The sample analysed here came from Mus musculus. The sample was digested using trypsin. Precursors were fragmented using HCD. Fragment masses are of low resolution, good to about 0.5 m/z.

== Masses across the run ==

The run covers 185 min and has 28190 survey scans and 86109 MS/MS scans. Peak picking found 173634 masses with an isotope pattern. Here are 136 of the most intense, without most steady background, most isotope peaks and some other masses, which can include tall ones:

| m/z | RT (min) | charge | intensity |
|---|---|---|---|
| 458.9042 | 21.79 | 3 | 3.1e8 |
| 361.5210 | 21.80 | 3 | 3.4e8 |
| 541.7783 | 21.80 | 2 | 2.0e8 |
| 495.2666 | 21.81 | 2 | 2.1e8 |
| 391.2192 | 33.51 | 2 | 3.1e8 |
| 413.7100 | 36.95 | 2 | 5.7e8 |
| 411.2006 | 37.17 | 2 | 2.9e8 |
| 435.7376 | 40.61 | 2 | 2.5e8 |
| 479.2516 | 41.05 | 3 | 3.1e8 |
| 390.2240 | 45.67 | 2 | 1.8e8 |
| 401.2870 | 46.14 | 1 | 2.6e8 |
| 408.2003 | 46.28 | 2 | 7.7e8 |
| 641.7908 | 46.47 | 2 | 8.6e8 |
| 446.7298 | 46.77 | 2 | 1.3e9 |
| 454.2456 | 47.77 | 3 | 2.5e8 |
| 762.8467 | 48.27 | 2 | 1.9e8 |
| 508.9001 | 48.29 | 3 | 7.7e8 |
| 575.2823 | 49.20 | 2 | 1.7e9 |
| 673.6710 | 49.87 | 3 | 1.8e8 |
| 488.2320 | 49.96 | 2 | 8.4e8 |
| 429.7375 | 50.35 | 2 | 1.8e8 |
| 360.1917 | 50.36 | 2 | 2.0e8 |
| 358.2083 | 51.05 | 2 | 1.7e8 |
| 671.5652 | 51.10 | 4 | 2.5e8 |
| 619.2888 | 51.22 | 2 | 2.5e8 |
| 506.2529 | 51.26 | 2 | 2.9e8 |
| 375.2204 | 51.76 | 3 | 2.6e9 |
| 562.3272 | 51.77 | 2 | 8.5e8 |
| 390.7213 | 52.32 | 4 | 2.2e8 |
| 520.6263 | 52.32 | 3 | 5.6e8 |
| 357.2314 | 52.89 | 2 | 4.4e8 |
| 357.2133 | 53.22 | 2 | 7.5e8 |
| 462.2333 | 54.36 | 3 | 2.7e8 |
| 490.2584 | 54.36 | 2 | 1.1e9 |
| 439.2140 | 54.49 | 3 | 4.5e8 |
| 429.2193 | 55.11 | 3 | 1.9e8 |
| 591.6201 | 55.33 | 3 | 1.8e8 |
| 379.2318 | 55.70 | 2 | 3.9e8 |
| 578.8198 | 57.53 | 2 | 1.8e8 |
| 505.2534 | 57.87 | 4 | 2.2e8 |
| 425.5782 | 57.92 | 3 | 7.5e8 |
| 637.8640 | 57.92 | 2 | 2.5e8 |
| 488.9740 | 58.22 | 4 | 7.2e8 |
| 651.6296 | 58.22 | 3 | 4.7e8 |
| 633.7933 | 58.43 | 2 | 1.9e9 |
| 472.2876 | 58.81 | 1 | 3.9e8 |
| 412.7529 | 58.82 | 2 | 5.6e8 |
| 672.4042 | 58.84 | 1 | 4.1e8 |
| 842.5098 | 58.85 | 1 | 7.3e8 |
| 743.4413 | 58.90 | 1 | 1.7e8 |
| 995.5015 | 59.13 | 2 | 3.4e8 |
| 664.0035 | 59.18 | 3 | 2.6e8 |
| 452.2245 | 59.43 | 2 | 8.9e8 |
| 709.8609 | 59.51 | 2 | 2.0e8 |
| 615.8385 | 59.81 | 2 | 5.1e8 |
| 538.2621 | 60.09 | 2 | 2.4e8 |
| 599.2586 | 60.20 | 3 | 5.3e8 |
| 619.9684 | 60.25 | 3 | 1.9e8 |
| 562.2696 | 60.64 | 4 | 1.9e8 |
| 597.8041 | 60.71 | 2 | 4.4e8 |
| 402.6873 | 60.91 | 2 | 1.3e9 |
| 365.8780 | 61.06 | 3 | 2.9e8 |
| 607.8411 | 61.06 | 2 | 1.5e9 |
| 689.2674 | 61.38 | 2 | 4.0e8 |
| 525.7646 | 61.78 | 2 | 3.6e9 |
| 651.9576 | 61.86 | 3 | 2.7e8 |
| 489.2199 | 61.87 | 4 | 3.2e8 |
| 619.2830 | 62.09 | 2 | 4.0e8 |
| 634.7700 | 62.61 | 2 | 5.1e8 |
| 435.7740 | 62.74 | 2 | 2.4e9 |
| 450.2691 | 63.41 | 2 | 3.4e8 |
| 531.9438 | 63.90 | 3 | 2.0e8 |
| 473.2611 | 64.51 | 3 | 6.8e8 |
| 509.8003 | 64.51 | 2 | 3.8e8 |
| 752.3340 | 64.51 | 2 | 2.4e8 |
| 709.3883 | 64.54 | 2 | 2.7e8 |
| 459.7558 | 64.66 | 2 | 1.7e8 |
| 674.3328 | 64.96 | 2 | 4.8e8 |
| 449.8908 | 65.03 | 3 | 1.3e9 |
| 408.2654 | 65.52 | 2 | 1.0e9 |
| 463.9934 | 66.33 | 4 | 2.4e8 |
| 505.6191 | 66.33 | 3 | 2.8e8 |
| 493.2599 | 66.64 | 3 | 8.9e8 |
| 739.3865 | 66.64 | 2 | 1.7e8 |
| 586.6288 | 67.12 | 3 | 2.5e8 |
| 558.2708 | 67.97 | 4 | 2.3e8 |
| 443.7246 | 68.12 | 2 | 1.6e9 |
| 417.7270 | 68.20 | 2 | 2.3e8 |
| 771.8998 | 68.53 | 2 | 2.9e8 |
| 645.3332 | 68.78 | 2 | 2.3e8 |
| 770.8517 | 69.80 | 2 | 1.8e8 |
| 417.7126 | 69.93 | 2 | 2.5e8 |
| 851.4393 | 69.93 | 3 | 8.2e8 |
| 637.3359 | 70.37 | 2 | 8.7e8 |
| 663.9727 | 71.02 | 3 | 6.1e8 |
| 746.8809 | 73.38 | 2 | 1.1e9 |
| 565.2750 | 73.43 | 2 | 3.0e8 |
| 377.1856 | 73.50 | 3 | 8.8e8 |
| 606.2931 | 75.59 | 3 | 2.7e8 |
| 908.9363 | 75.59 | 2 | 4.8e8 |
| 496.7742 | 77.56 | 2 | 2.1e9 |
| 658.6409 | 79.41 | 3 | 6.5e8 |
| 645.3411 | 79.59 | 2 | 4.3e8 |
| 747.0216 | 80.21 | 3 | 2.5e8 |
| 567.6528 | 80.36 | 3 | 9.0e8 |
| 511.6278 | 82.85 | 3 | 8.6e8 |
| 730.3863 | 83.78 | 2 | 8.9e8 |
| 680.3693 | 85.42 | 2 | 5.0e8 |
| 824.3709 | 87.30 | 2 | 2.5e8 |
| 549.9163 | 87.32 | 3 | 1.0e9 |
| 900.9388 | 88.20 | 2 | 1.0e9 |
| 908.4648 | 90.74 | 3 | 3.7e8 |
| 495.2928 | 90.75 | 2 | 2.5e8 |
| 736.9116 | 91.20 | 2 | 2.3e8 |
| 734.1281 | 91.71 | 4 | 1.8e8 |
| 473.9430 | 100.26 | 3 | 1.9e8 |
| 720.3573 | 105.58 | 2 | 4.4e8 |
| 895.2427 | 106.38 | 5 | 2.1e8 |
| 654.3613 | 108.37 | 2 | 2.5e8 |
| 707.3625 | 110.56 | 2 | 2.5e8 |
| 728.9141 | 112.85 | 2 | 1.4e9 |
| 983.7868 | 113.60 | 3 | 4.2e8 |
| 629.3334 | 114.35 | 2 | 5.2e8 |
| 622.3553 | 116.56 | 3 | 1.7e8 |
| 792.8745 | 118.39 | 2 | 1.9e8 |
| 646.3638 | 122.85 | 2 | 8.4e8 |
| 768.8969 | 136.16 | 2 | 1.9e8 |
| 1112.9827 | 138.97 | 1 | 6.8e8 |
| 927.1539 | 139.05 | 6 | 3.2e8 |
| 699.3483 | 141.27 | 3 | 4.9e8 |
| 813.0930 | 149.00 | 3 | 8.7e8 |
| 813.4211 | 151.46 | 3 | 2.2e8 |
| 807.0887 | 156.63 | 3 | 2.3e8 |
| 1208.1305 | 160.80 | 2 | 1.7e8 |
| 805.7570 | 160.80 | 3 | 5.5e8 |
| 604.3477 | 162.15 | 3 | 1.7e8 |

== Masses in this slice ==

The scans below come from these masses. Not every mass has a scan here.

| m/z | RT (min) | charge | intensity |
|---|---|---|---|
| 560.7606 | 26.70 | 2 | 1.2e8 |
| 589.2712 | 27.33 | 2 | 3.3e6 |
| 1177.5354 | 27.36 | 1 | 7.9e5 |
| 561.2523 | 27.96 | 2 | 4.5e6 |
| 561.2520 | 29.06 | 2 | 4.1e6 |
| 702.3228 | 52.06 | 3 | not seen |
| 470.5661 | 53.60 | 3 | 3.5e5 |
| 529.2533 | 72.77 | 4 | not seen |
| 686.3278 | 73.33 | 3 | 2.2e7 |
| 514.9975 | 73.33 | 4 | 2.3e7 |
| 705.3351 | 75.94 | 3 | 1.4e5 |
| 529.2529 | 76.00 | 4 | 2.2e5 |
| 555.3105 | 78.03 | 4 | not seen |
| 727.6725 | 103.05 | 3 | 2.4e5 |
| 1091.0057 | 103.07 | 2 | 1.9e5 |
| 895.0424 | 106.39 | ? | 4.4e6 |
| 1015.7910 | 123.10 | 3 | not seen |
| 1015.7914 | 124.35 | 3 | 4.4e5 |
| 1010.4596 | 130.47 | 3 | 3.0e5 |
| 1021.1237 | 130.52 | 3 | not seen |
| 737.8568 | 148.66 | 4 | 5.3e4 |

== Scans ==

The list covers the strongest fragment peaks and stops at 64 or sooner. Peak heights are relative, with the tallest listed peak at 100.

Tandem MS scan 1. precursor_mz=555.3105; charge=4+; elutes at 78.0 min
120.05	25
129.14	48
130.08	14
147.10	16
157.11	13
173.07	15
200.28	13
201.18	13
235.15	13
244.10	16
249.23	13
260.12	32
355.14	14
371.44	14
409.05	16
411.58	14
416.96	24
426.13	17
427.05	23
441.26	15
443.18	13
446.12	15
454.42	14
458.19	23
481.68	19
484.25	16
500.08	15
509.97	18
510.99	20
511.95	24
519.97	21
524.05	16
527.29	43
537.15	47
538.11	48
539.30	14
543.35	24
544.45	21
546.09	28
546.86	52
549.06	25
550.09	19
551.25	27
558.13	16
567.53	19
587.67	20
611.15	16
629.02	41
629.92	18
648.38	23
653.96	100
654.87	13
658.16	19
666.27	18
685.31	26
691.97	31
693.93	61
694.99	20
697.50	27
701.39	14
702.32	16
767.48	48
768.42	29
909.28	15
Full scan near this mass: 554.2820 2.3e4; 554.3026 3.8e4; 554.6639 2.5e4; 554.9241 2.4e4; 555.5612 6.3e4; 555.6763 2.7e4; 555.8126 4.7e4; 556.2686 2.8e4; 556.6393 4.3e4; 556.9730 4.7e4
Peptide call: none found

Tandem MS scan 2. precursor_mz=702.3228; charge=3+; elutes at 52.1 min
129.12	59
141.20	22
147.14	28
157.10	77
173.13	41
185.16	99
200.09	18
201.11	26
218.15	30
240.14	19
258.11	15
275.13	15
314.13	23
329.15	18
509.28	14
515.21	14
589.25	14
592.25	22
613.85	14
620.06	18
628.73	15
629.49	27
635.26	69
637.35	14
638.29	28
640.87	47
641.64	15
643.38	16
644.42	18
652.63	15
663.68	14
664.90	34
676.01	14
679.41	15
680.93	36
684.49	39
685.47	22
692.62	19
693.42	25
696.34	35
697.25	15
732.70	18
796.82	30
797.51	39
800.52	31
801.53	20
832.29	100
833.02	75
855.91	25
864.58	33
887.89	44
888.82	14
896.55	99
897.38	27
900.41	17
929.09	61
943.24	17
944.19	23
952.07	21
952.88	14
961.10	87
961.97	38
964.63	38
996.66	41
Peptide call: LAEQAERYDEM(+31.99)VESM(+15.99)KK
Reliability: fairly high, 90%
Matched peaks:
129.12	59	y1-H2O
141.20	22	unknown
147.14	28	y1
157.10	77	a2
173.13	41	unknown
185.16	99	b2
200.09	18	unknown
201.11	26	unknown
218.15	30	unknown
240.14	19	unknown
258.11	15	y2-NH3
275.13	15	y2
314.13	23	b3
329.15	18	unknown
509.28	14	y4
515.21	14	y8^2+
589.25	14	unknown
592.25	22	unknown
613.85	14	unknown
620.06	18	unknown
628.73	15	unknown
629.49	27	unknown
635.26	69	unknown
637.35	14	unknown
638.29	28	y5
640.87	47	unknown
641.64	15	unknown
643.38	16	unknown
644.42	18	unknown
652.63	15	unknown
663.68	14	unknown
664.90	34	y16^3+
676.01	14	b11-H2O^2+
679.41	15	unknown
680.93	36	unknown
684.49	39	unknown
685.47	22	unknown
692.62	19	unknown
693.42	25	unknown
696.34	35	parent-H2O^3+
697.25	15	unknown
732.70	18	y11^2+
796.82	30	y12^2+
797.51	39	unknown
800.52	31	unknown
801.53	20	unknown
832.29	100	y13^2+
833.02	75	unknown
855.91	25	unknown
864.58	33	unknown
887.89	44	unknown
888.82	14	unknown
896.55	99	y14^2+
897.38	27	unknown
900.41	17	y7
929.09	61	unknown
943.24	17	unknown
944.19	23	unknown
952.07	21	unknown
952.88	14	unknown
961.10	87	y15^2+
961.97	38	unknown
964.63	38	unknown
996.66	41	y16^2+

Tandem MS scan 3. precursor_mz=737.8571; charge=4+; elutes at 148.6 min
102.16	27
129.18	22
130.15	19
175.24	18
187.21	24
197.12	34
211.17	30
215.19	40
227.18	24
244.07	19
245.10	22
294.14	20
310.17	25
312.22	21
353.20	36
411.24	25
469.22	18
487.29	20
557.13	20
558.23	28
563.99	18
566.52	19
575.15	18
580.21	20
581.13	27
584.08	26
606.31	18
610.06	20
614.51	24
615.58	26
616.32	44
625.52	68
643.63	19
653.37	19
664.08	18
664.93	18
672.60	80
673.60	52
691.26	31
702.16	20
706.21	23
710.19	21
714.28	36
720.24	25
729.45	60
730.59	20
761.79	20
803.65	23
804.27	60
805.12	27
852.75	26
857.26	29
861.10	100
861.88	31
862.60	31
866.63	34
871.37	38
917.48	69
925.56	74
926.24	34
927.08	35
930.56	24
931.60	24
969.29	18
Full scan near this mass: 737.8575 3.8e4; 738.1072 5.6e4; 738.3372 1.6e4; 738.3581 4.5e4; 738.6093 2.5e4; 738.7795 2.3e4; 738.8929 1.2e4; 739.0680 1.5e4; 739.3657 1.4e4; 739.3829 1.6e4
Peptide call: ELQENQDEIENMMNAIFK(+57.02)GVFVHR
Reliability: medium, 70%
Also possible: other - very low, 30%
Matched peaks:
102.16	27	unknown
129.18	22	unknown
130.15	19	unknown
175.24	18	y1
187.21	24	unknown
197.12	34	unknown
211.17	30	unknown
215.19	40	a2
227.18	24	unknown
244.07	19	unknown
245.10	22	unknown
294.14	20	y2-H2O
310.17	25	unknown
312.22	21	y2
353.20	36	b3-H2O
411.24	25	y3
469.22	18	unknown
487.29	20	unknown
557.13	20	unknown
558.23	28	y4
563.99	18	unknown
566.52	19	unknown
575.15	18	unknown
580.21	20	unknown
581.13	27	unknown
584.08	26	unknown
606.31	18	unknown
610.06	20	unknown
614.51	24	unknown
615.58	26	unknown
616.32	44	unknown
625.52	68	unknown
643.63	19	unknown
653.37	19	unknown
664.08	18	unknown
664.93	18	unknown
672.60	80	unknown
673.60	52	unknown
691.26	31	unknown
702.16	20	unknown
706.21	23	unknown
710.19	21	unknown
714.28	36	y6
720.24	25	unknown
729.45	60	unknown
730.59	20	unknown
761.79	20	unknown
803.65	23	unknown
804.27	60	y13^2+
805.12	27	unknown
852.75	26	unknown
857.26	29	b7
861.10	100	y14^2+
861.88	31	unknown
862.60	31	unknown
866.63	34	unknown
871.37	38	unknown
917.48	69	unknown
925.56	74	y15^2+
926.24	34	unknown
927.08	35	unknown
930.56	24	unknown
931.60	24	unknown
969.29	18	b8-NH3

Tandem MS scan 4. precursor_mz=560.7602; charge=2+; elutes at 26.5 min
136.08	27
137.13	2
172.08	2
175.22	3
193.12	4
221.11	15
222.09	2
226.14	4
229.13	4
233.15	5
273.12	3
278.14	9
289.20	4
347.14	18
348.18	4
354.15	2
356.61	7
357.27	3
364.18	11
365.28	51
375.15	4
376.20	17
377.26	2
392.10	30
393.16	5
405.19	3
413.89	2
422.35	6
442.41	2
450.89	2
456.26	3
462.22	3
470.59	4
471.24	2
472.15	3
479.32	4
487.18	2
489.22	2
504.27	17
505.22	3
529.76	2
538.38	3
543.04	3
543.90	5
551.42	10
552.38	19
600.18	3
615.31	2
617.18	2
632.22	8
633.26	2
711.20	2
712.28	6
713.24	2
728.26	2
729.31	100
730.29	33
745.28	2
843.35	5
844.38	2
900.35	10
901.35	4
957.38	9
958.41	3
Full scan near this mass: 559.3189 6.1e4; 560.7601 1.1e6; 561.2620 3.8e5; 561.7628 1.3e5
Peptide call: YGGNPQQSNR
Reliability: high, 99%
Matched peaks:
136.08	27	unknown
137.13	2	unknown
172.08	2	unknown
175.22	3	y1
193.12	4	a2
221.11	15	b2
222.09	2	unknown
226.14	4	unknown
229.13	4	unknown
233.15	5	unknown
273.12	3	unknown
278.14	9	b3
289.20	4	y2
347.14	18	unknown
348.18	4	unknown
354.15	2	unknown
356.61	7	unknown
357.27	3	unknown
364.18	11	a4
365.28	51	y6^2+
375.15	4	b4-NH3
376.20	17	y3
377.26	2	y3 isotope
392.10	30	b4
393.16	5	b4 isotope
405.19	3	unknown
413.89	2	unknown
422.35	6	unknown
442.41	2	unknown
450.89	2	unknown
456.26	3	unknown
462.22	3	unknown
470.59	4	unknown
471.24	2	b5-H2O
472.15	3	b5-NH3
479.32	4	y9^2+
487.18	2	y4-NH3
489.22	2	b5
504.27	17	y4
505.22	3	y4 isotope
529.76	2	unknown
538.38	3	unknown
543.04	3	unknown
543.90	5	unknown
551.42	10	parent-H2O^2+
552.38	19	unknown
600.18	3	b6-NH3
615.31	2	unknown
617.18	2	b6
632.22	8	y5
633.26	2	y5 isotope
711.20	2	unknown
712.28	6	y6-NH3
713.24	2	y6-NH3 isotope
728.26	2	b7-NH3
729.31	100	y6
730.29	33	y6 isotope
745.28	2	b7
843.35	5	y7
844.38	2	y7 isotope
900.35	10	y8
901.35	4	y8 isotope
957.38	9	y9
958.41	3	y9 isotope

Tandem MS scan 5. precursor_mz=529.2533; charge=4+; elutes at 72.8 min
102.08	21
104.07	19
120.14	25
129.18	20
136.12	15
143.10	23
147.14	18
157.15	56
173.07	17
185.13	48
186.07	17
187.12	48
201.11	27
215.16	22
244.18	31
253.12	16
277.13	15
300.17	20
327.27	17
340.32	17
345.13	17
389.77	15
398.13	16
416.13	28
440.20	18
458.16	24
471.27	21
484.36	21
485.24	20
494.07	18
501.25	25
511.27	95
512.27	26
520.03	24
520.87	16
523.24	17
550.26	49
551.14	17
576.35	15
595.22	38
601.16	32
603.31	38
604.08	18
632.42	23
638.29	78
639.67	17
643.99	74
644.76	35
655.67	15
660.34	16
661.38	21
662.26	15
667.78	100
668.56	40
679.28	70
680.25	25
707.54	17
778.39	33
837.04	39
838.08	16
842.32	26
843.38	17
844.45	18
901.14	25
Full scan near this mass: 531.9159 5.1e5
Relative to scan 2, this peptide measures about 9.04 Da heavier. Shared peaks include scan 2's b2 and y1. Moved by the same mass, divided by the ion's charge: that scan's y8^2+ to 520.03, y13^2+ to 837.04, y14^2+ to 901.14, y16^3+ to 667.78.
Peptide call: LAEQAERYDEMVESMK(+57.02)K
Reliability: low, 60%
Also possible: LAEQAERYDEMVESM(+57.02)KK - very low, 10%; other - very low, 30%
Same sequence; the site is what is uncertain.
Matched peaks, taking the likeliest candidate:
102.08	21	unknown
104.07	19	immonium M
120.14	25	unknown
129.18	20	y1-H2O
136.12	15	immonium Y
143.10	23	unknown
147.14	18	y1
157.15	56	a2
173.07	17	unknown
185.13	48	b2
186.07	17	unknown
187.12	48	unknown
201.11	27	unknown
215.16	22	unknown
244.18	31	unknown
253.12	16	unknown
277.13	15	unknown
300.17	20	unknown
327.27	17	unknown
340.32	17	y5^2+
345.13	17	unknown
389.77	15	y6^2+
398.13	16	unknown
416.13	28	unknown
440.20	18	unknown
458.16	24	unknown
471.27	21	unknown
484.36	21	unknown
485.24	20	unknown
494.07	18	unknown
501.25	25	unknown
511.27	95	unknown
512.27	26	unknown
520.03	24	y8^2+
520.87	16	unknown
523.24	17	unknown
550.26	49	y4
551.14	17	y4 isotope
576.35	15	unknown
595.22	38	unknown
601.16	32	y14^3+
603.31	38	b10^2+
604.08	18	unknown
632.42	23	unknown
638.29	78	unknown
639.67	17	unknown
643.99	74	y15^3+
644.76	35	unknown
655.67	15	unknown
660.34	16	unknown
661.38	21	unknown
662.26	15	unknown
667.78	100	y16^3+
668.56	40	unknown
679.28	70	y5
680.25	25	y5 isotope
707.54	17	unknown
778.39	33	y6
837.04	39	y13^2+
838.08	16	unknown
842.32	26	unknown
843.38	17	unknown
844.45	18	unknown
901.14	25	y14^2+

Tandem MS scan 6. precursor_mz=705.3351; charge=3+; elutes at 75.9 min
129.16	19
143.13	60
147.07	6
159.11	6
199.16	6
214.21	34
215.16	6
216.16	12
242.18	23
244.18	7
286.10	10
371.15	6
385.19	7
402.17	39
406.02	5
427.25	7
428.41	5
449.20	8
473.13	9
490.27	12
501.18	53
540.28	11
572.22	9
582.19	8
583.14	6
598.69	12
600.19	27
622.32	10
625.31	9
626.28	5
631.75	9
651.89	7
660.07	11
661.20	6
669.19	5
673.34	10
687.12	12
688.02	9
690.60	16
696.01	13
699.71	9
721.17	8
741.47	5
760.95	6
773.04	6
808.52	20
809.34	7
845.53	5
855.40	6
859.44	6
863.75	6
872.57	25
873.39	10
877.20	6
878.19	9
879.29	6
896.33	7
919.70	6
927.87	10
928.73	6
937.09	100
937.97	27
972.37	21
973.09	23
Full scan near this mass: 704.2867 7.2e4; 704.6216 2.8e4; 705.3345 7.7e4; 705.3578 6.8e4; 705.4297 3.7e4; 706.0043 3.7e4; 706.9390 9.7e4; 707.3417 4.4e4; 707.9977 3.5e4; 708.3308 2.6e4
Peptide call: (+57.02)-LAEQAERYDEMVESMKK
Reliability: fairly high, 85%
Also possible: other - very low, 15%
Matched peaks:
129.16	19	unknown
143.13	60	a1
147.07	6	y1
159.11	6	unknown
199.16	6	unknown
214.21	34	a2
215.16	6	unknown
216.16	12	unknown
242.18	23	b2
244.18	7	unknown
286.10	10	unknown
371.15	6	b3
385.19	7	unknown
402.17	39	unknown
406.02	5	unknown
427.25	7	unknown
428.41	5	unknown
449.20	8	unknown
473.13	9	unknown
490.27	12	unknown
501.18	53	b8-H2O^2+ or b8-NH3^2+
540.28	11	unknown
572.22	9	unknown
582.19	8	unknown
583.14	6	unknown
598.69	12	unknown
600.19	27	unknown
622.32	10	y5
625.31	9	y15^3+
626.28	5	unknown
631.75	9	b10^2+
651.89	7	unknown
660.07	11	unknown
661.20	6	unknown
669.19	5	unknown
673.34	10	unknown
687.12	12	unknown
688.02	9	unknown
690.60	16	unknown
696.01	13	unknown
699.71	9	unknown
721.17	8	unknown
741.47	5	unknown
760.95	6	unknown
773.04	6	y12^2+
808.52	20	y13^2+
809.34	7	unknown
845.53	5	unknown
855.40	6	b7
859.44	6	unknown
863.75	6	unknown
872.57	25	y14^2+
873.39	10	unknown
877.20	6	unknown
878.19	9	unknown
879.29	6	unknown
896.33	7	unknown
919.70	6	unknown
927.87	10	unknown
928.73	6	unknown
937.09	100	y15^2+
937.97	27	unknown
972.37	21	y16^2+
973.09	23	unknown

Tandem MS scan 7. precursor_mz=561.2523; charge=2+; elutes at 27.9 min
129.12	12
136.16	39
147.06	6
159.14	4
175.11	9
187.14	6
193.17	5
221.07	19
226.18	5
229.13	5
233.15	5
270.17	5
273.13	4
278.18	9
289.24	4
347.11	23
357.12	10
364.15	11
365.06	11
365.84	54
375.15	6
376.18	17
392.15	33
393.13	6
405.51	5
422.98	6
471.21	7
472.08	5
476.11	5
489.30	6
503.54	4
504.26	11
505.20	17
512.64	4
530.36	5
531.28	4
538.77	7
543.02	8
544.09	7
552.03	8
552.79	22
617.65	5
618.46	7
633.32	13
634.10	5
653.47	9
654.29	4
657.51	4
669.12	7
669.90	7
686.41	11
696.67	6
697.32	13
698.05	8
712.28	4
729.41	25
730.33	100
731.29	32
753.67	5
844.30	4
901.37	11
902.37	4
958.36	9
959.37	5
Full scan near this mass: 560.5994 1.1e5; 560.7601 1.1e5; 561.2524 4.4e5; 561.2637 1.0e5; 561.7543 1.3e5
Compared with scan 4, the neutral mass is about 0.98 Da heavier. Recurring here: that scan's b2, b3, b4, b5, y1, y2 and y3.
Peptide call: YGGNPQQ(+0.98)SNR
Reliability: low, 55%
Also possible: YGGNPQ(+0.98)QSNR - low, 40%
Same sequence; the site is what is uncertain.
Matched peaks, taking the likeliest candidate:
129.12	12	unknown
136.16	39	unknown
147.06	6	unknown
159.14	4	unknown
175.11	9	y1
187.14	6	unknown
193.17	5	a2
221.07	19	b2
226.18	5	unknown
229.13	5	unknown
233.15	5	unknown
270.17	5	unknown
273.13	4	unknown
278.18	9	b3
289.24	4	y2
347.11	23	unknown
357.12	10	unknown
364.15	11	a4
365.06	11	unknown
365.84	54	y6^2+
375.15	6	b4-NH3
376.18	17	y3
392.15	33	b4
393.13	6	b4 isotope
405.51	5	unknown
422.98	6	unknown
471.21	7	b5-H2O
472.08	5	unknown
476.11	5	unknown
489.30	6	b5
503.54	4	unknown
504.26	11	unknown
505.20	17	y4
512.64	4	unknown
530.36	5	unknown
531.28	4	unknown
538.77	7	unknown
543.02	8	unknown
544.09	7	unknown
552.03	8	unknown
552.79	22	unknown
617.65	5	unknown
618.46	7	unknown
633.32	13	y5
634.10	5	unknown
653.47	9	unknown
654.29	4	unknown
657.51	4	unknown
669.12	7	unknown
669.90	7	unknown
686.41	11	unknown
696.67	6	unknown
697.32	13	unknown
698.05	8	unknown
712.28	4	y6-H2O
729.41	25	unknown
730.33	100	y6
731.29	32	y6 isotope
753.67	5	unknown
844.30	4	y7
901.37	11	y8
902.37	4	y8 isotope
958.36	9	y9
959.37	5	y9 isotope

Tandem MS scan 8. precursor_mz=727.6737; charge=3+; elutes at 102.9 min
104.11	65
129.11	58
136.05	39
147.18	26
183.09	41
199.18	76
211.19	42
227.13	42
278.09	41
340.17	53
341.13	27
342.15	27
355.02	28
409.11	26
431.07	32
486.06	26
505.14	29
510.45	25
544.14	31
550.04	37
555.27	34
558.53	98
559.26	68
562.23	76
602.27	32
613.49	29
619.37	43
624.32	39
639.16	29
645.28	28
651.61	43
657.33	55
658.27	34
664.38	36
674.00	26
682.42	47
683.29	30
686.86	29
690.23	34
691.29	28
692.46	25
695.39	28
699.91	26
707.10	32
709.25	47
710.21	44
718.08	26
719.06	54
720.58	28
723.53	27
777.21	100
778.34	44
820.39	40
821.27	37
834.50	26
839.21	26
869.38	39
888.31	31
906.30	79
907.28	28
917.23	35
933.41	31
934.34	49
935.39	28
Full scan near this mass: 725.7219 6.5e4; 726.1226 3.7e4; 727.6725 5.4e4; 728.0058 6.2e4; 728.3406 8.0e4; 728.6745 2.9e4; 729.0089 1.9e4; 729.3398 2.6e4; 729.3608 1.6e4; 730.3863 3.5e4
Peptide call: LLDSEVYNMPLESQGDENK
Reliability: high, 99%
Matched peaks:
104.11	65	immonium M
129.11	58	y1-H2O
136.05	39	immonium Y
147.18	26	y1
183.09	41	unknown
199.18	76	a2
211.19	42	unknown
227.13	42	b2
278.09	41	unknown
340.17	53	unknown
341.13	27	unknown
342.15	27	b3
355.02	28	unknown
409.11	26	unknown
431.07	32	unknown
486.06	26	unknown
505.14	29	y4
510.45	25	y9^2+
544.14	31	unknown
550.04	37	unknown
555.27	34	unknown
558.53	98	unknown
559.26	68	y10^2+
562.23	76	y5
602.27	32	unknown
613.49	29	unknown
619.37	43	unknown
624.32	39	y11^2+
639.16	29	unknown
645.28	28	unknown
651.61	43	unknown
657.33	55	b6
658.27	34	unknown
664.38	36	unknown
674.00	26	unknown
682.42	47	unknown
683.29	30	unknown
686.86	29	unknown
690.23	34	y6
691.29	28	unknown
692.46	25	unknown
695.39	28	unknown
699.91	26	unknown
707.10	32	unknown
709.25	47	unknown
710.21	44	unknown
718.08	26	unknown
719.06	54	unknown
720.58	28	unknown
723.53	27	unknown
777.21	100	y7
778.34	44	y7 isotope
820.39	40	b7
821.27	37	unknown
834.50	26	unknown
839.21	26	b15^2+
869.38	39	unknown
888.31	31	unknown
906.30	79	y8
907.28	28	y8 isotope
917.23	35	unknown
933.41	31	unknown
934.34	49	b8
935.39	28	b8 isotope

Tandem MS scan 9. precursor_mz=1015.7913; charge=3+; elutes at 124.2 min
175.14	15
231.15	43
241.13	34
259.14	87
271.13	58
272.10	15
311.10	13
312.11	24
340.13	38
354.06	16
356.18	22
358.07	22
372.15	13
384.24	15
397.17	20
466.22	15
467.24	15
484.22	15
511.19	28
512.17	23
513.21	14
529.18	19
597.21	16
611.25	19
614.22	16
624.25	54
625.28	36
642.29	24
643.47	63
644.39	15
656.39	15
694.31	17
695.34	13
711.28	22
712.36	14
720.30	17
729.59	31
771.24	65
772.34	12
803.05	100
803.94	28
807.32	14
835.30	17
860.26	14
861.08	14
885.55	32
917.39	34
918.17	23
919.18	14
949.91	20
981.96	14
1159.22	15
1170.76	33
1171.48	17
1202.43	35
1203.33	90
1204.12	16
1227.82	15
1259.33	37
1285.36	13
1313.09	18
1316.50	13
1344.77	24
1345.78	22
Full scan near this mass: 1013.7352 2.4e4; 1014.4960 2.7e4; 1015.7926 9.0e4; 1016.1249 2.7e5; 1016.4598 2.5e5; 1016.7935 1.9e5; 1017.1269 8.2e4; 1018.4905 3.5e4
Peptide call: EEVGNISILQENDFGDFGMDDREIM(+15.99)R
Reliability: fairly high, 85%
Also possible: EEVGNISILQENDFGDFGM(+15.99)DDREIMR - very low, 15%
Same sequence; the site is what is uncertain.
Matched peaks, taking the likeliest candidate:
175.14	15	y1
231.15	43	a2
241.13	34	b2-H2O
259.14	87	b2
271.13	58	unknown
272.10	15	unknown
311.10	13	unknown
312.11	24	unknown
340.13	38	b3-H2O
354.06	16	unknown
356.18	22	unknown
358.07	22	b3
372.15	13	unknown
384.24	15	unknown
397.17	20	b4-H2O
466.22	15	unknown
467.24	15	unknown
484.22	15	unknown
511.19	28	b5-H2O
512.17	23	unknown
513.21	14	unknown
529.18	19	b5
597.21	16	unknown
611.25	19	unknown
614.22	16	unknown
624.25	54	b6-H2O
625.28	36	unknown
642.29	24	b6
643.47	63	y10^2+
644.39	15	unknown
656.39	15	unknown
694.31	17	unknown
695.34	13	unknown
711.28	22	b7-H2O
712.36	14	unknown
720.30	17	y5
729.59	31	unknown
771.24	65	unknown
772.34	12	unknown
803.05	100	y13^2+
803.94	28	unknown
807.32	14	unknown
835.30	17	y6
860.26	14	y14^2+
861.08	14	unknown
885.55	32	unknown
917.39	34	y15^2+
918.17	23	unknown
919.18	14	unknown
949.91	20	unknown
981.96	14	y16^2+
1159.22	15	y19^2+
1170.76	33	unknown
1171.48	17	unknown
1202.43	35	y20^2+
1203.33	90	unknown
1204.12	16	unknown
1227.82	15	unknown
1259.33	37	y21^2+
1285.36	13	y10
1313.09	18	unknown
1316.50	13	y22^2+
1344.77	24	y23^2+
1345.78	22	unknown

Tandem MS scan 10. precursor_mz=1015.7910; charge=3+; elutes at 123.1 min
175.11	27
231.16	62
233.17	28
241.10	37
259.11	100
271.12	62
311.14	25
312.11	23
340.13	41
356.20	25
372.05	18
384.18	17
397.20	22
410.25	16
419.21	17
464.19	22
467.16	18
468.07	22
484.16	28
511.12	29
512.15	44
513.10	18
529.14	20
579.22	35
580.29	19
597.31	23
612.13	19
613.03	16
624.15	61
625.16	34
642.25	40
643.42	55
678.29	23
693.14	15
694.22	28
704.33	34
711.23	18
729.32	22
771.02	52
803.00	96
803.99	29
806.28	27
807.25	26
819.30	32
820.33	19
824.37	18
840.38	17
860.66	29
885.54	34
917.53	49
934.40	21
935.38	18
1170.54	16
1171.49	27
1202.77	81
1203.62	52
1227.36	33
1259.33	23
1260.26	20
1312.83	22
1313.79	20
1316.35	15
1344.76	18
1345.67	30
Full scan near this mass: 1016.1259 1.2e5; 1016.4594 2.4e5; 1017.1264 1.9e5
The same precursor as scan 9. A modification may sit on another residue here, which would move the fragments between the two sites. The peaks in common include that scan's y10^2+, y13^2+, y14^2+, y15^2+, y20^2+, y21^2+, y22^2+ and y23^2+.
Peptide call: EEVGNISILQENDFGDFGM(+15.99)DDREIMR
Reliability: high, 98%
Matched peaks:
175.11	27	y1
231.16	62	a2
233.17	28	unknown
241.10	37	b2-H2O
259.11	100	b2
271.12	62	unknown
311.14	25	unknown
312.11	23	unknown
340.13	41	b3-H2O
356.20	25	unknown
372.05	18	unknown
384.18	17	unknown
397.20	22	b4-H2O
410.25	16	y6^2+
419.21	17	y3
464.19	22	unknown
467.16	18	unknown
468.07	22	unknown
484.16	28	unknown
511.12	29	b5-H2O
512.15	44	b5-NH3
513.10	18	b5-NH3 isotope
529.14	20	b5
579.22	35	unknown
580.29	19	unknown
597.31	23	unknown
612.13	19	y15^3+
613.03	16	unknown
624.15	61	unknown
625.16	34	unknown
642.25	40	b6
643.42	55	y10^2+
678.29	23	unknown
693.14	15	unknown
694.22	28	unknown
704.33	34	y5
711.23	18	b7-H2O
729.32	22	b7
771.02	52	unknown
803.00	96	y13^2+
803.99	29	unknown
806.28	27	unknown
807.25	26	unknown
819.30	32	y6
820.33	19	y6 isotope
824.37	18	b8-H2O
840.38	17	unknown
860.66	29	y14^2+
885.54	34	unknown
917.53	49	y15^2+
934.40	21	y7
935.38	18	unknown
1170.54	16	unknown
1171.49	27	b21^2+
1202.77	81	y20^2+
1203.62	52	unknown
1227.36	33	unknown
1259.33	23	y21^2+
1260.26	20	unknown
1312.83	22	unknown
1313.79	20	unknown
1316.35	15	y22^2+
1344.76	18	y23^2+
1345.67	30	unknown

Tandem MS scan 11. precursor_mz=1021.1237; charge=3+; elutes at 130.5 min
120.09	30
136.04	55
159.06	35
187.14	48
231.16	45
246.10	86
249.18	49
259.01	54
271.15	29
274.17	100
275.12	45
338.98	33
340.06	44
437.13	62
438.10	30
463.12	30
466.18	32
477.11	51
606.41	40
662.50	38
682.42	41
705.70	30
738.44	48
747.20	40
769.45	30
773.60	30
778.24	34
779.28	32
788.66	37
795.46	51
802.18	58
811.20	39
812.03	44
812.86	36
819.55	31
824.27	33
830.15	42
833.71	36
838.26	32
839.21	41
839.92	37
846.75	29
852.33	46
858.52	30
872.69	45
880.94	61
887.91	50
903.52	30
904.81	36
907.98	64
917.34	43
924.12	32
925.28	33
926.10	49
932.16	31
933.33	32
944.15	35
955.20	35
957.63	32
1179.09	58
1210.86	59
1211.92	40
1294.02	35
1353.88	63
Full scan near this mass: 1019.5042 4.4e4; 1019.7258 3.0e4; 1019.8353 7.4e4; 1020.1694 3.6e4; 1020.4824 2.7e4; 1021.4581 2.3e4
Peptide call: EEVGNISILQENDFGDFGM(+31.99)DDREIMR
Reliability: very low, 20%
Also possible: EEVGNISILQENDFGDFGMDDREIM(+31.99)R - very low, 5%; other - medium, 75%
Same sequence; the site is what is uncertain.
Matched peaks, taking the likeliest candidate:
120.09	30	immonium F
136.04	55	unknown
159.06	35	unknown
187.14	48	unknown
231.16	45	a2
246.10	86	unknown
249.18	49	unknown
259.01	54	b2
271.15	29	unknown
274.17	100	unknown
275.12	45	unknown
338.98	33	unknown
340.06	44	unknown
437.13	62	unknown
438.10	30	unknown
463.12	30	unknown
466.18	32	unknown
477.11	51	unknown
606.41	40	unknown
662.50	38	unknown
682.42	41	unknown
705.70	30	unknown
738.44	48	unknown
747.20	40	unknown
769.45	30	unknown
773.60	30	unknown
778.24	34	unknown
779.28	32	unknown
788.66	37	unknown
795.46	51	unknown
802.18	58	unknown
811.20	39	y13^2+
812.03	44	unknown
812.86	36	unknown
819.55	31	y6
824.27	33	unknown
830.15	42	unknown
833.71	36	unknown
838.26	32	unknown
839.21	41	unknown
839.92	37	unknown
846.75	29	unknown
852.33	46	unknown
858.52	30	unknown
872.69	45	unknown
880.94	61	b16^2+
887.91	50	unknown
903.52	30	unknown
904.81	36	unknown
907.98	64	unknown
917.34	43	unknown
924.12	32	unknown
925.28	33	y15^2+
926.10	49	unknown
932.16	31	unknown
933.33	32	unknown
944.15	35	unknown
955.20	35	unknown
957.63	32	unknown
1179.09	58	unknown
1210.86	59	y20^2+
1211.92	40	unknown
1294.02	35	unknown
1353.88	63	unknown

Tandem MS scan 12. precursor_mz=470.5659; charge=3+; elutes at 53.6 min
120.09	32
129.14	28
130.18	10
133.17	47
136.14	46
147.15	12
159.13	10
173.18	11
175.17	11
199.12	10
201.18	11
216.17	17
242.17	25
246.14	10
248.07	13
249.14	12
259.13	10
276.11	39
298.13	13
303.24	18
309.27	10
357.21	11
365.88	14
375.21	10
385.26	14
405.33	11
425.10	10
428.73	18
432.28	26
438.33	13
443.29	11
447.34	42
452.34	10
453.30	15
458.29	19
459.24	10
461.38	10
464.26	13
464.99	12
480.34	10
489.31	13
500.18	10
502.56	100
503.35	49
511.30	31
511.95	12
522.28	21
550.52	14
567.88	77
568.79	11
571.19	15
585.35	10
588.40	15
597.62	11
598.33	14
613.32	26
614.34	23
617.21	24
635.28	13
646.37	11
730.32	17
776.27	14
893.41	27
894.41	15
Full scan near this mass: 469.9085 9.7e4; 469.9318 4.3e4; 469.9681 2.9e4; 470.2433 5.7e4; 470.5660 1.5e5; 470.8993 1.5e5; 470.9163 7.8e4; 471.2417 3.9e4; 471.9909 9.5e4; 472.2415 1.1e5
Peptide call: DC(+57.02)IQYIK(+57.02)EQR
Reliability: medium, 80%
Also possible: DC(+57.02)IQYIKE(+57.02)QR - very low, 10%
Same sequence; the site is what is uncertain.
Matched peaks, taking the likeliest candidate:
120.09	32	unknown
129.14	28	unknown
130.18	10	unknown
133.17	47	unknown
136.14	46	immonium Y
147.15	12	unknown
159.13	10	unknown
173.18	11	unknown
175.17	11	y1
199.12	10	unknown
201.18	11	unknown
216.17	17	unknown
242.17	25	unknown
246.14	10	unknown
248.07	13	a2
249.14	12	unknown
259.13	10	unknown
276.11	39	b2
298.13	13	unknown
303.24	18	y2
309.27	10	unknown
357.21	11	unknown
365.88	14	y5^2+
375.21	10	unknown
385.26	14	unknown
405.33	11	unknown
425.10	10	unknown
428.73	18	unknown
432.28	26	y3
438.33	13	unknown
443.29	11	unknown
447.34	42	y6^2+
452.34	10	unknown
453.30	15	unknown
458.29	19	unknown
459.24	10	unknown
461.38	10	unknown
464.26	13	unknown
464.99	12	unknown
480.34	10	unknown
489.31	13	unknown
500.18	10	b4-NH3
502.56	100	unknown
503.35	49	unknown
511.30	31	y7^2+
511.95	12	unknown
522.28	21	unknown
550.52	14	unknown
567.88	77	y8^2+
568.79	11	unknown
571.19	15	unknown
585.35	10	unknown
588.40	15	unknown
597.62	11	unknown
598.33	14	unknown
613.32	26	unknown
614.34	23	unknown
617.21	24	y4
635.28	13	unknown
646.37	11	unknown
730.32	17	y5
776.27	14	unknown
893.41	27	y6
894.41	15	y6 isotope

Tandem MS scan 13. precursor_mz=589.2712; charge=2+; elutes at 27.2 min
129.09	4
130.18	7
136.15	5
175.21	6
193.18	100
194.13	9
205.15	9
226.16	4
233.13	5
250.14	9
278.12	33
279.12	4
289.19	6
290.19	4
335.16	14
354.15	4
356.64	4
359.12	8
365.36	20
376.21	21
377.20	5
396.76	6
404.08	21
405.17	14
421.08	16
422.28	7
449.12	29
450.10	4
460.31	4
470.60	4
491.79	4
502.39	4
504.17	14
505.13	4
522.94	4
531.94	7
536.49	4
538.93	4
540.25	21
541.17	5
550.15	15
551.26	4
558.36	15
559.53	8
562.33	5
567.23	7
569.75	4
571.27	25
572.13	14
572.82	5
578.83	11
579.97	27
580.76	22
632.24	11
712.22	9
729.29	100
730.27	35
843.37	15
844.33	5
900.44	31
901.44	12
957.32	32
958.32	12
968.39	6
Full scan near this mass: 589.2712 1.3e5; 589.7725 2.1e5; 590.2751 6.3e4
Compared with scan 4, the neutral mass is about 57.02 Da heavier. Shared peaks include scan 4's y3, y4, y5, y6, y6^2+, y7, y8 and y9. Shifted by that mass: that scan's b2 to 278.12, b3 to 335.16, b4 to 449.12.
Peptide call: (+57.02)-YGGNPQQSNR
Reliability: fairly high, 90%
Matched peaks:
129.09	4	unknown
130.18	7	unknown
136.15	5	immonium Y
175.21	6	y1
193.18	100	a1
194.13	9	unknown
205.15	9	unknown
226.16	4	unknown
233.13	5	unknown
250.14	9	a2
278.12	33	b2
279.12	4	unknown
289.19	6	y2
290.19	4	unknown
335.16	14	b3
354.15	4	unknown
356.64	4	unknown
359.12	8	y3-NH3
365.36	20	y6^2+
376.21	21	y3
377.20	5	y3 isotope
396.76	6	unknown
404.08	21	unknown
405.17	14	unknown
421.08	16	a4
422.28	7	unknown
449.12	29	b4
450.10	4	b4 isotope
460.31	4	unknown
470.60	4	unknown
491.79	4	unknown
502.39	4	unknown
504.17	14	y4
505.13	4	y4 isotope
522.94	4	unknown
531.94	7	unknown
536.49	4	unknown
538.93	4	unknown
540.25	21	unknown
541.17	5	unknown
550.15	15	unknown
551.26	4	unknown
558.36	15	unknown
559.53	8	unknown
562.33	5	unknown
567.23	7	unknown
569.75	4	unknown
571.27	25	unknown
572.13	14	unknown
572.82	5	unknown
578.83	11	unknown
579.97	27	unknown
580.76	22	unknown
632.24	11	y5
712.22	9	y6-NH3
729.29	100	y6
730.27	35	y6 isotope
843.37	15	y7
844.33	5	y7 isotope
900.44	31	y8
901.44	12	y8 isotope
957.32	32	y9
958.32	12	y9 isotope
968.39	6	unknown

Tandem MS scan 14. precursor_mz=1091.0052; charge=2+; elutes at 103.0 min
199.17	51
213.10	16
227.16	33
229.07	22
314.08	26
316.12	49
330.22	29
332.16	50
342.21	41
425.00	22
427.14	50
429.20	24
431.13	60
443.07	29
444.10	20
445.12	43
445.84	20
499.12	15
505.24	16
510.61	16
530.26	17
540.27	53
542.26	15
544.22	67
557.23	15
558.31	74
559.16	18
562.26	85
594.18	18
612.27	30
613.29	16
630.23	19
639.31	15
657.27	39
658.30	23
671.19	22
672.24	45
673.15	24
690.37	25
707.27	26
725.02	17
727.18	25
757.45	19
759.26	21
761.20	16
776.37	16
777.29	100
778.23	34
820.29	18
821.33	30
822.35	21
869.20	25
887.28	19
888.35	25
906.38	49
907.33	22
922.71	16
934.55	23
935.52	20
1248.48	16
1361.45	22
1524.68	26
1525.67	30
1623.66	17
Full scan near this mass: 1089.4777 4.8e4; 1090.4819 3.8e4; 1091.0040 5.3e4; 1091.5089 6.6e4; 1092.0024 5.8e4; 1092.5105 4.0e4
The same neutral mass as scan 8, in a different charge state and at about the same time. The peaks in common include that scan's b6, b7, b8, y4, y5, y6, y7 and y8.
Peptide call: LLDSEVYNMPLESQGDENK
Reliability: high, 99%
Matched peaks:
199.17	51	a2
213.10	16	unknown
227.16	33	b2
229.07	22	unknown
314.08	26	a3
316.12	49	unknown
330.22	29	unknown
332.16	50	unknown
342.21	41	b3
425.00	22	unknown
427.14	50	unknown
429.20	24	b4
431.13	60	unknown
443.07	29	unknown
444.10	20	unknown
445.12	43	unknown
445.84	20	unknown
499.12	15	unknown
505.24	16	y4
510.61	16	unknown
530.26	17	a5
540.27	53	b5-H2O
542.26	15	unknown
544.22	67	y5-H2O
557.23	15	unknown
558.31	74	b5
559.16	18	b5 isotope
562.26	85	y5
594.18	18	unknown
612.27	30	unknown
613.29	16	unknown
630.23	19	unknown
639.31	15	b6-H2O
657.27	39	b6
658.30	23	unknown
671.19	22	unknown
672.24	45	unknown
673.15	24	unknown
690.37	25	y6
707.27	26	unknown
725.02	17	unknown
727.18	25	unknown
757.45	19	unknown
759.26	21	y7-H2O
761.20	16	unknown
776.37	16	unknown
777.29	100	y7
778.23	34	y7 isotope
820.29	18	b7
821.33	30	unknown
822.35	21	unknown
869.20	25	unknown
887.28	19	unknown
888.35	25	y8-H2O
906.38	49	y8
907.33	22	y8 isotope
922.71	16	unknown
934.55	23	b8
935.52	20	unknown
1248.48	16	unknown
1361.45	22	unknown
1524.68	26	y13
1525.67	30	y13 isotope
1623.66	17	y14

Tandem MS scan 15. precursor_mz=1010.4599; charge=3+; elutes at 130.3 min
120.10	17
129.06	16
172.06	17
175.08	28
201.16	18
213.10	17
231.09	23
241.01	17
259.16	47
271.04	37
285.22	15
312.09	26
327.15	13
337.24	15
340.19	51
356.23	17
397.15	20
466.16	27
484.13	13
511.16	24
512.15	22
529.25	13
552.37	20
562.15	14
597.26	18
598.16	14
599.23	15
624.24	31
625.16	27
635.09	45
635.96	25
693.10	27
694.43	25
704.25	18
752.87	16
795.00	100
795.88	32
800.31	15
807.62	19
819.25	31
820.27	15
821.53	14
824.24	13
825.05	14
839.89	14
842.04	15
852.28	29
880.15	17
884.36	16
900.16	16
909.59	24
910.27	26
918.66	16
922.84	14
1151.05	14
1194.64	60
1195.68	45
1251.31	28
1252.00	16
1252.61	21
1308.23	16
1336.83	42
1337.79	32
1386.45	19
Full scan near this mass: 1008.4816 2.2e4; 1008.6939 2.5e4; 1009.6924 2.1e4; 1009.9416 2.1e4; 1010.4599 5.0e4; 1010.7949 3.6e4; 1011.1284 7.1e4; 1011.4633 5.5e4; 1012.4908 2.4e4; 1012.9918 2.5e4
Compared with scan 10, the neutral mass is about 15.99 Da lighter. Shared peaks include scan 10's b2, b5, y1, y5 and y6. Moved by the same mass, divided by the ion's charge: that scan's y14^2+ to 852.28, y15^2+ to 909.59, y20^2+ to 1194.64, y21^2+ to 1251.31, y22^2+ to 1308.23.
Peptide call: EEVGNISILQENDFGDFGMDDREIMR
Reliability: high, 99%
Matched peaks:
120.10	17	immonium F
129.06	16	unknown
172.06	17	unknown
175.08	28	y1
201.16	18	unknown
213.10	17	unknown
231.09	23	a2
241.01	17	b2-H2O
259.16	47	b2
271.04	37	unknown
285.22	15	unknown
312.09	26	unknown
327.15	13	unknown
337.24	15	unknown
340.19	51	b3-H2O
356.23	17	unknown
397.15	20	b4-H2O
466.16	27	unknown
484.13	13	unknown
511.16	24	b5-H2O
512.15	22	unknown
529.25	13	b5
552.37	20	unknown
562.15	14	unknown
597.26	18	unknown
598.16	14	unknown
599.23	15	unknown
624.24	31	b6-H2O
625.16	27	unknown
635.09	45	unknown
635.96	25	unknown
693.10	27	unknown
694.43	25	unknown
704.25	18	y5
752.87	16	unknown
795.00	100	y13^2+ or b14^2+
795.88	32	unknown
800.31	15	unknown
807.62	19	unknown
819.25	31	y6
820.27	15	y6 isotope
821.53	14	unknown
824.24	13	unknown
825.05	14	unknown
839.89	14	unknown
842.04	15	unknown
852.28	29	y14^2+
880.15	17	unknown
884.36	16	unknown
900.16	16	unknown
909.59	24	y15^2+
910.27	26	unknown
918.66	16	unknown
922.84	14	unknown
1151.05	14	y19^2+
1194.64	60	y20^2+
1195.68	45	unknown
1251.31	28	y21^2+
1252.00	16	unknown
1252.61	21	y10-NH3
1308.23	16	y22^2+
1336.83	42	y23^2+
1337.79	32	unknown
1386.45	19	y24^2+

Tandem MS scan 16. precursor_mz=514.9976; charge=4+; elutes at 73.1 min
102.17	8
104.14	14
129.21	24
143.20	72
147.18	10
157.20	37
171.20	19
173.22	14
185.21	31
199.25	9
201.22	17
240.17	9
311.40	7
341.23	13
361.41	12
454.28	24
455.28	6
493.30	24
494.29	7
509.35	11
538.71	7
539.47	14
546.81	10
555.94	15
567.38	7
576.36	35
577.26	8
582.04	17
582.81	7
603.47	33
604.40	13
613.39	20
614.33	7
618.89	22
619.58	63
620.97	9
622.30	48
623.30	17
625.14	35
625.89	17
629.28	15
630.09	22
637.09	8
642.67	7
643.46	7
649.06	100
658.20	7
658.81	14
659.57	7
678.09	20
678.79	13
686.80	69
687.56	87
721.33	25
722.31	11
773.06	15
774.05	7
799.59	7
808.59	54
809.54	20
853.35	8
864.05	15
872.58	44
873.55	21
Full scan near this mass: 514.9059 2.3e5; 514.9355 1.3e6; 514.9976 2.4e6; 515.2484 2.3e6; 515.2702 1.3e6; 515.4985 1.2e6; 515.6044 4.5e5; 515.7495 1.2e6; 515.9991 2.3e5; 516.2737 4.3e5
Relative to scan 6, this peptide measures about 57.02 Da lighter. Shared peaks include that scan's y1, y5, y12^2+, y13^2+, y14^2+ and y15^3+. Moved by the same mass, divided by the ion's charge: scan 6's b2 to 185.21, b10^2+ to 603.47.
Peptide call: LAEQAERYDEMVESMKK
Reliability: high, 99%
Matched peaks:
102.17	8	unknown
104.14	14	immonium M
129.21	24	unknown
143.20	72	unknown
147.18	10	y1
157.20	37	a2
171.20	19	unknown
173.22	14	unknown
185.21	31	b2
199.25	9	unknown
201.22	17	unknown
240.17	9	unknown
311.40	7	unknown
341.23	13	unknown
361.41	12	y6^2+
454.28	24	unknown
455.28	6	unknown
493.30	24	y4
494.29	7	y4 isotope
509.35	11	unknown
538.71	7	b9^2+
539.47	14	unknown
546.81	10	unknown
555.94	15	unknown
567.38	7	unknown
576.36	35	unknown
577.26	8	unknown
582.04	17	unknown
582.81	7	unknown
603.47	33	b10^2+
604.40	13	unknown
613.39	20	unknown
614.33	7	unknown
618.89	22	unknown
619.58	63	unknown
620.97	9	unknown
622.30	48	y5
623.30	17	y5 isotope
625.14	35	y15^3+
625.89	17	unknown
629.28	15	unknown
630.09	22	unknown
637.09	8	unknown
642.67	7	unknown
643.46	7	unknown
649.06	100	y16^3+
658.20	7	unknown
658.81	14	unknown
659.57	7	unknown
678.09	20	unknown
678.79	13	unknown
686.80	69	unknown
687.56	87	unknown
721.33	25	y6
722.31	11	y6 isotope
773.06	15	y12^2+
774.05	7	unknown
799.59	7	y13-H2O^2+
808.59	54	y13^2+
809.54	20	unknown
853.35	8	unknown
864.05	15	unknown
872.58	44	y14^2+
873.55	21	unknown

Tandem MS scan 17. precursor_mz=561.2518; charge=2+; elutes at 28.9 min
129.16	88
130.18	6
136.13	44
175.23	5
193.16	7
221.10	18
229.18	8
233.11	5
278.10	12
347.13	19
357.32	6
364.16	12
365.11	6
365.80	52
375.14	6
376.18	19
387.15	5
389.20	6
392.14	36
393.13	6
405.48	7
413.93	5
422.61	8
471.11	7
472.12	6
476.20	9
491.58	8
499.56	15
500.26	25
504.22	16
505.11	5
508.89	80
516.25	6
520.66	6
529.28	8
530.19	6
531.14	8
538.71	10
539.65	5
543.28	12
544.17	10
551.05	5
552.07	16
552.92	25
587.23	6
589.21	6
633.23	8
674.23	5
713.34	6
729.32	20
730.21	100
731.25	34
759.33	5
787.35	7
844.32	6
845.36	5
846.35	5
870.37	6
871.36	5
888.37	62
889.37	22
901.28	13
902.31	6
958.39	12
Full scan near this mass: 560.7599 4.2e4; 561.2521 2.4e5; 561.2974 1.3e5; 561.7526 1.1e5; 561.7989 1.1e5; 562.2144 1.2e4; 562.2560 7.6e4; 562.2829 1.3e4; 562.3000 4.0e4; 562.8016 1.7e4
Relative to scan 4, this peptide measures about 0.98 Da heavier. The peaks in common include scan 4's b2, b3, b4, y1, y3 and y4.
Peptide call: YGGNPQ(+0.98)QSNR
Reliability: low, 60%
Also possible: YGGNPQQ(+0.98)SNR - very low, 35%
Same sequence; the site is what is uncertain.
Matched peaks, taking the likeliest candidate:
129.16	88	unknown
130.18	6	unknown
136.13	44	unknown
175.23	5	y1
193.16	7	a2
221.10	18	b2
229.18	8	unknown
233.11	5	unknown
278.10	12	b3
347.13	19	unknown
357.32	6	unknown
364.16	12	a4
365.11	6	unknown
365.80	52	y6^2+
375.14	6	b4-NH3
376.18	19	y3
387.15	5	unknown
389.20	6	unknown
392.14	36	b4
393.13	6	b4 isotope
405.48	7	unknown
413.93	5	unknown
422.61	8	unknown
471.11	7	unknown
472.12	6	unknown
476.20	9	unknown
491.58	8	unknown
499.56	15	unknown
500.26	25	unknown
504.22	16	y4
505.11	5	y4 isotope
508.89	80	unknown
516.25	6	unknown
520.66	6	unknown
529.28	8	unknown
530.19	6	unknown
531.14	8	unknown
538.71	10	unknown
539.65	5	unknown
543.28	12	unknown
544.17	10	unknown
551.05	5	unknown
552.07	16	parent-H2O^2+
552.92	25	unknown
587.23	6	unknown
589.21	6	unknown
633.23	8	y5
674.23	5	unknown
713.34	6	y6-NH3
729.32	20	b7-NH3
730.21	100	y6
731.25	34	y6 isotope
759.33	5	unknown
787.35	7	unknown
844.32	6	y7
845.36	5	unknown
846.35	5	unknown
870.37	6	unknown
871.36	5	unknown
888.37	62	unknown
889.37	22	unknown
901.28	13	y8
902.31	6	y8 isotope
958.39	12	y9

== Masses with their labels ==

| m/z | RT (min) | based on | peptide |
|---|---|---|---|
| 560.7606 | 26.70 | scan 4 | YGGNPQQSNR |
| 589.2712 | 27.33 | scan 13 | (+57.02)-YGGNPQQSNR |
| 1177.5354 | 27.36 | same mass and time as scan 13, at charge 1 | (+57.02)-YGGNPQQSNR |
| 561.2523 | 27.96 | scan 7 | YGGNPQQ(+0.98)SNR (site uncertain) |
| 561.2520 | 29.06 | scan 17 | YGGNPQ(+0.98)QSNR (site uncertain) |
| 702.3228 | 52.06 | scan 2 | LAEQAERYDEM(+31.99)VESM(+15.99)KK |
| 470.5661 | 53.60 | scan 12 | DC(+57.02)IQYIK(+57.02)EQR (site uncertain) |
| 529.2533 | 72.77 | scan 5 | LAEQAERYDEMVESMK(+57.02)K (uncertain) |
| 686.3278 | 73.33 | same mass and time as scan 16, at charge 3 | LAEQAERYDEMVESMKK |
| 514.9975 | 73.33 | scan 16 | LAEQAERYDEMVESMKK |
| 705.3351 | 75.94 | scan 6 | (+57.02)-LAEQAERYDEMVESMKK |
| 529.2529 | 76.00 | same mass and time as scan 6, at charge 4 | (+57.02)-LAEQAERYDEMVESMKK |
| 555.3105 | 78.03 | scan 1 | unknown |
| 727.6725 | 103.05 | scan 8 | LLDSEVYNMPLESQGDENK |
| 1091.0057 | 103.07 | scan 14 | LLDSEVYNMPLESQGDENK |
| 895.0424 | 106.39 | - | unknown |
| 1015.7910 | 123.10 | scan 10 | EEVGNISILQENDFGDFGM(+15.99)DDREIMR |
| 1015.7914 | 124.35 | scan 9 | EEVGNISILQENDFGDFGMDDREIM(+15.99)R (site uncertain) |
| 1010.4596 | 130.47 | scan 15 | EEVGNISILQENDFGDFGMDDREIMR |
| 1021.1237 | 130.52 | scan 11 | EEVGNISILQENDFGDFGM(+31.99)DDREIMR (only a guess) |
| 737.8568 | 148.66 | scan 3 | ELQENQDEIENMMNAIFK(+57.02)GVFVHR (uncertain) |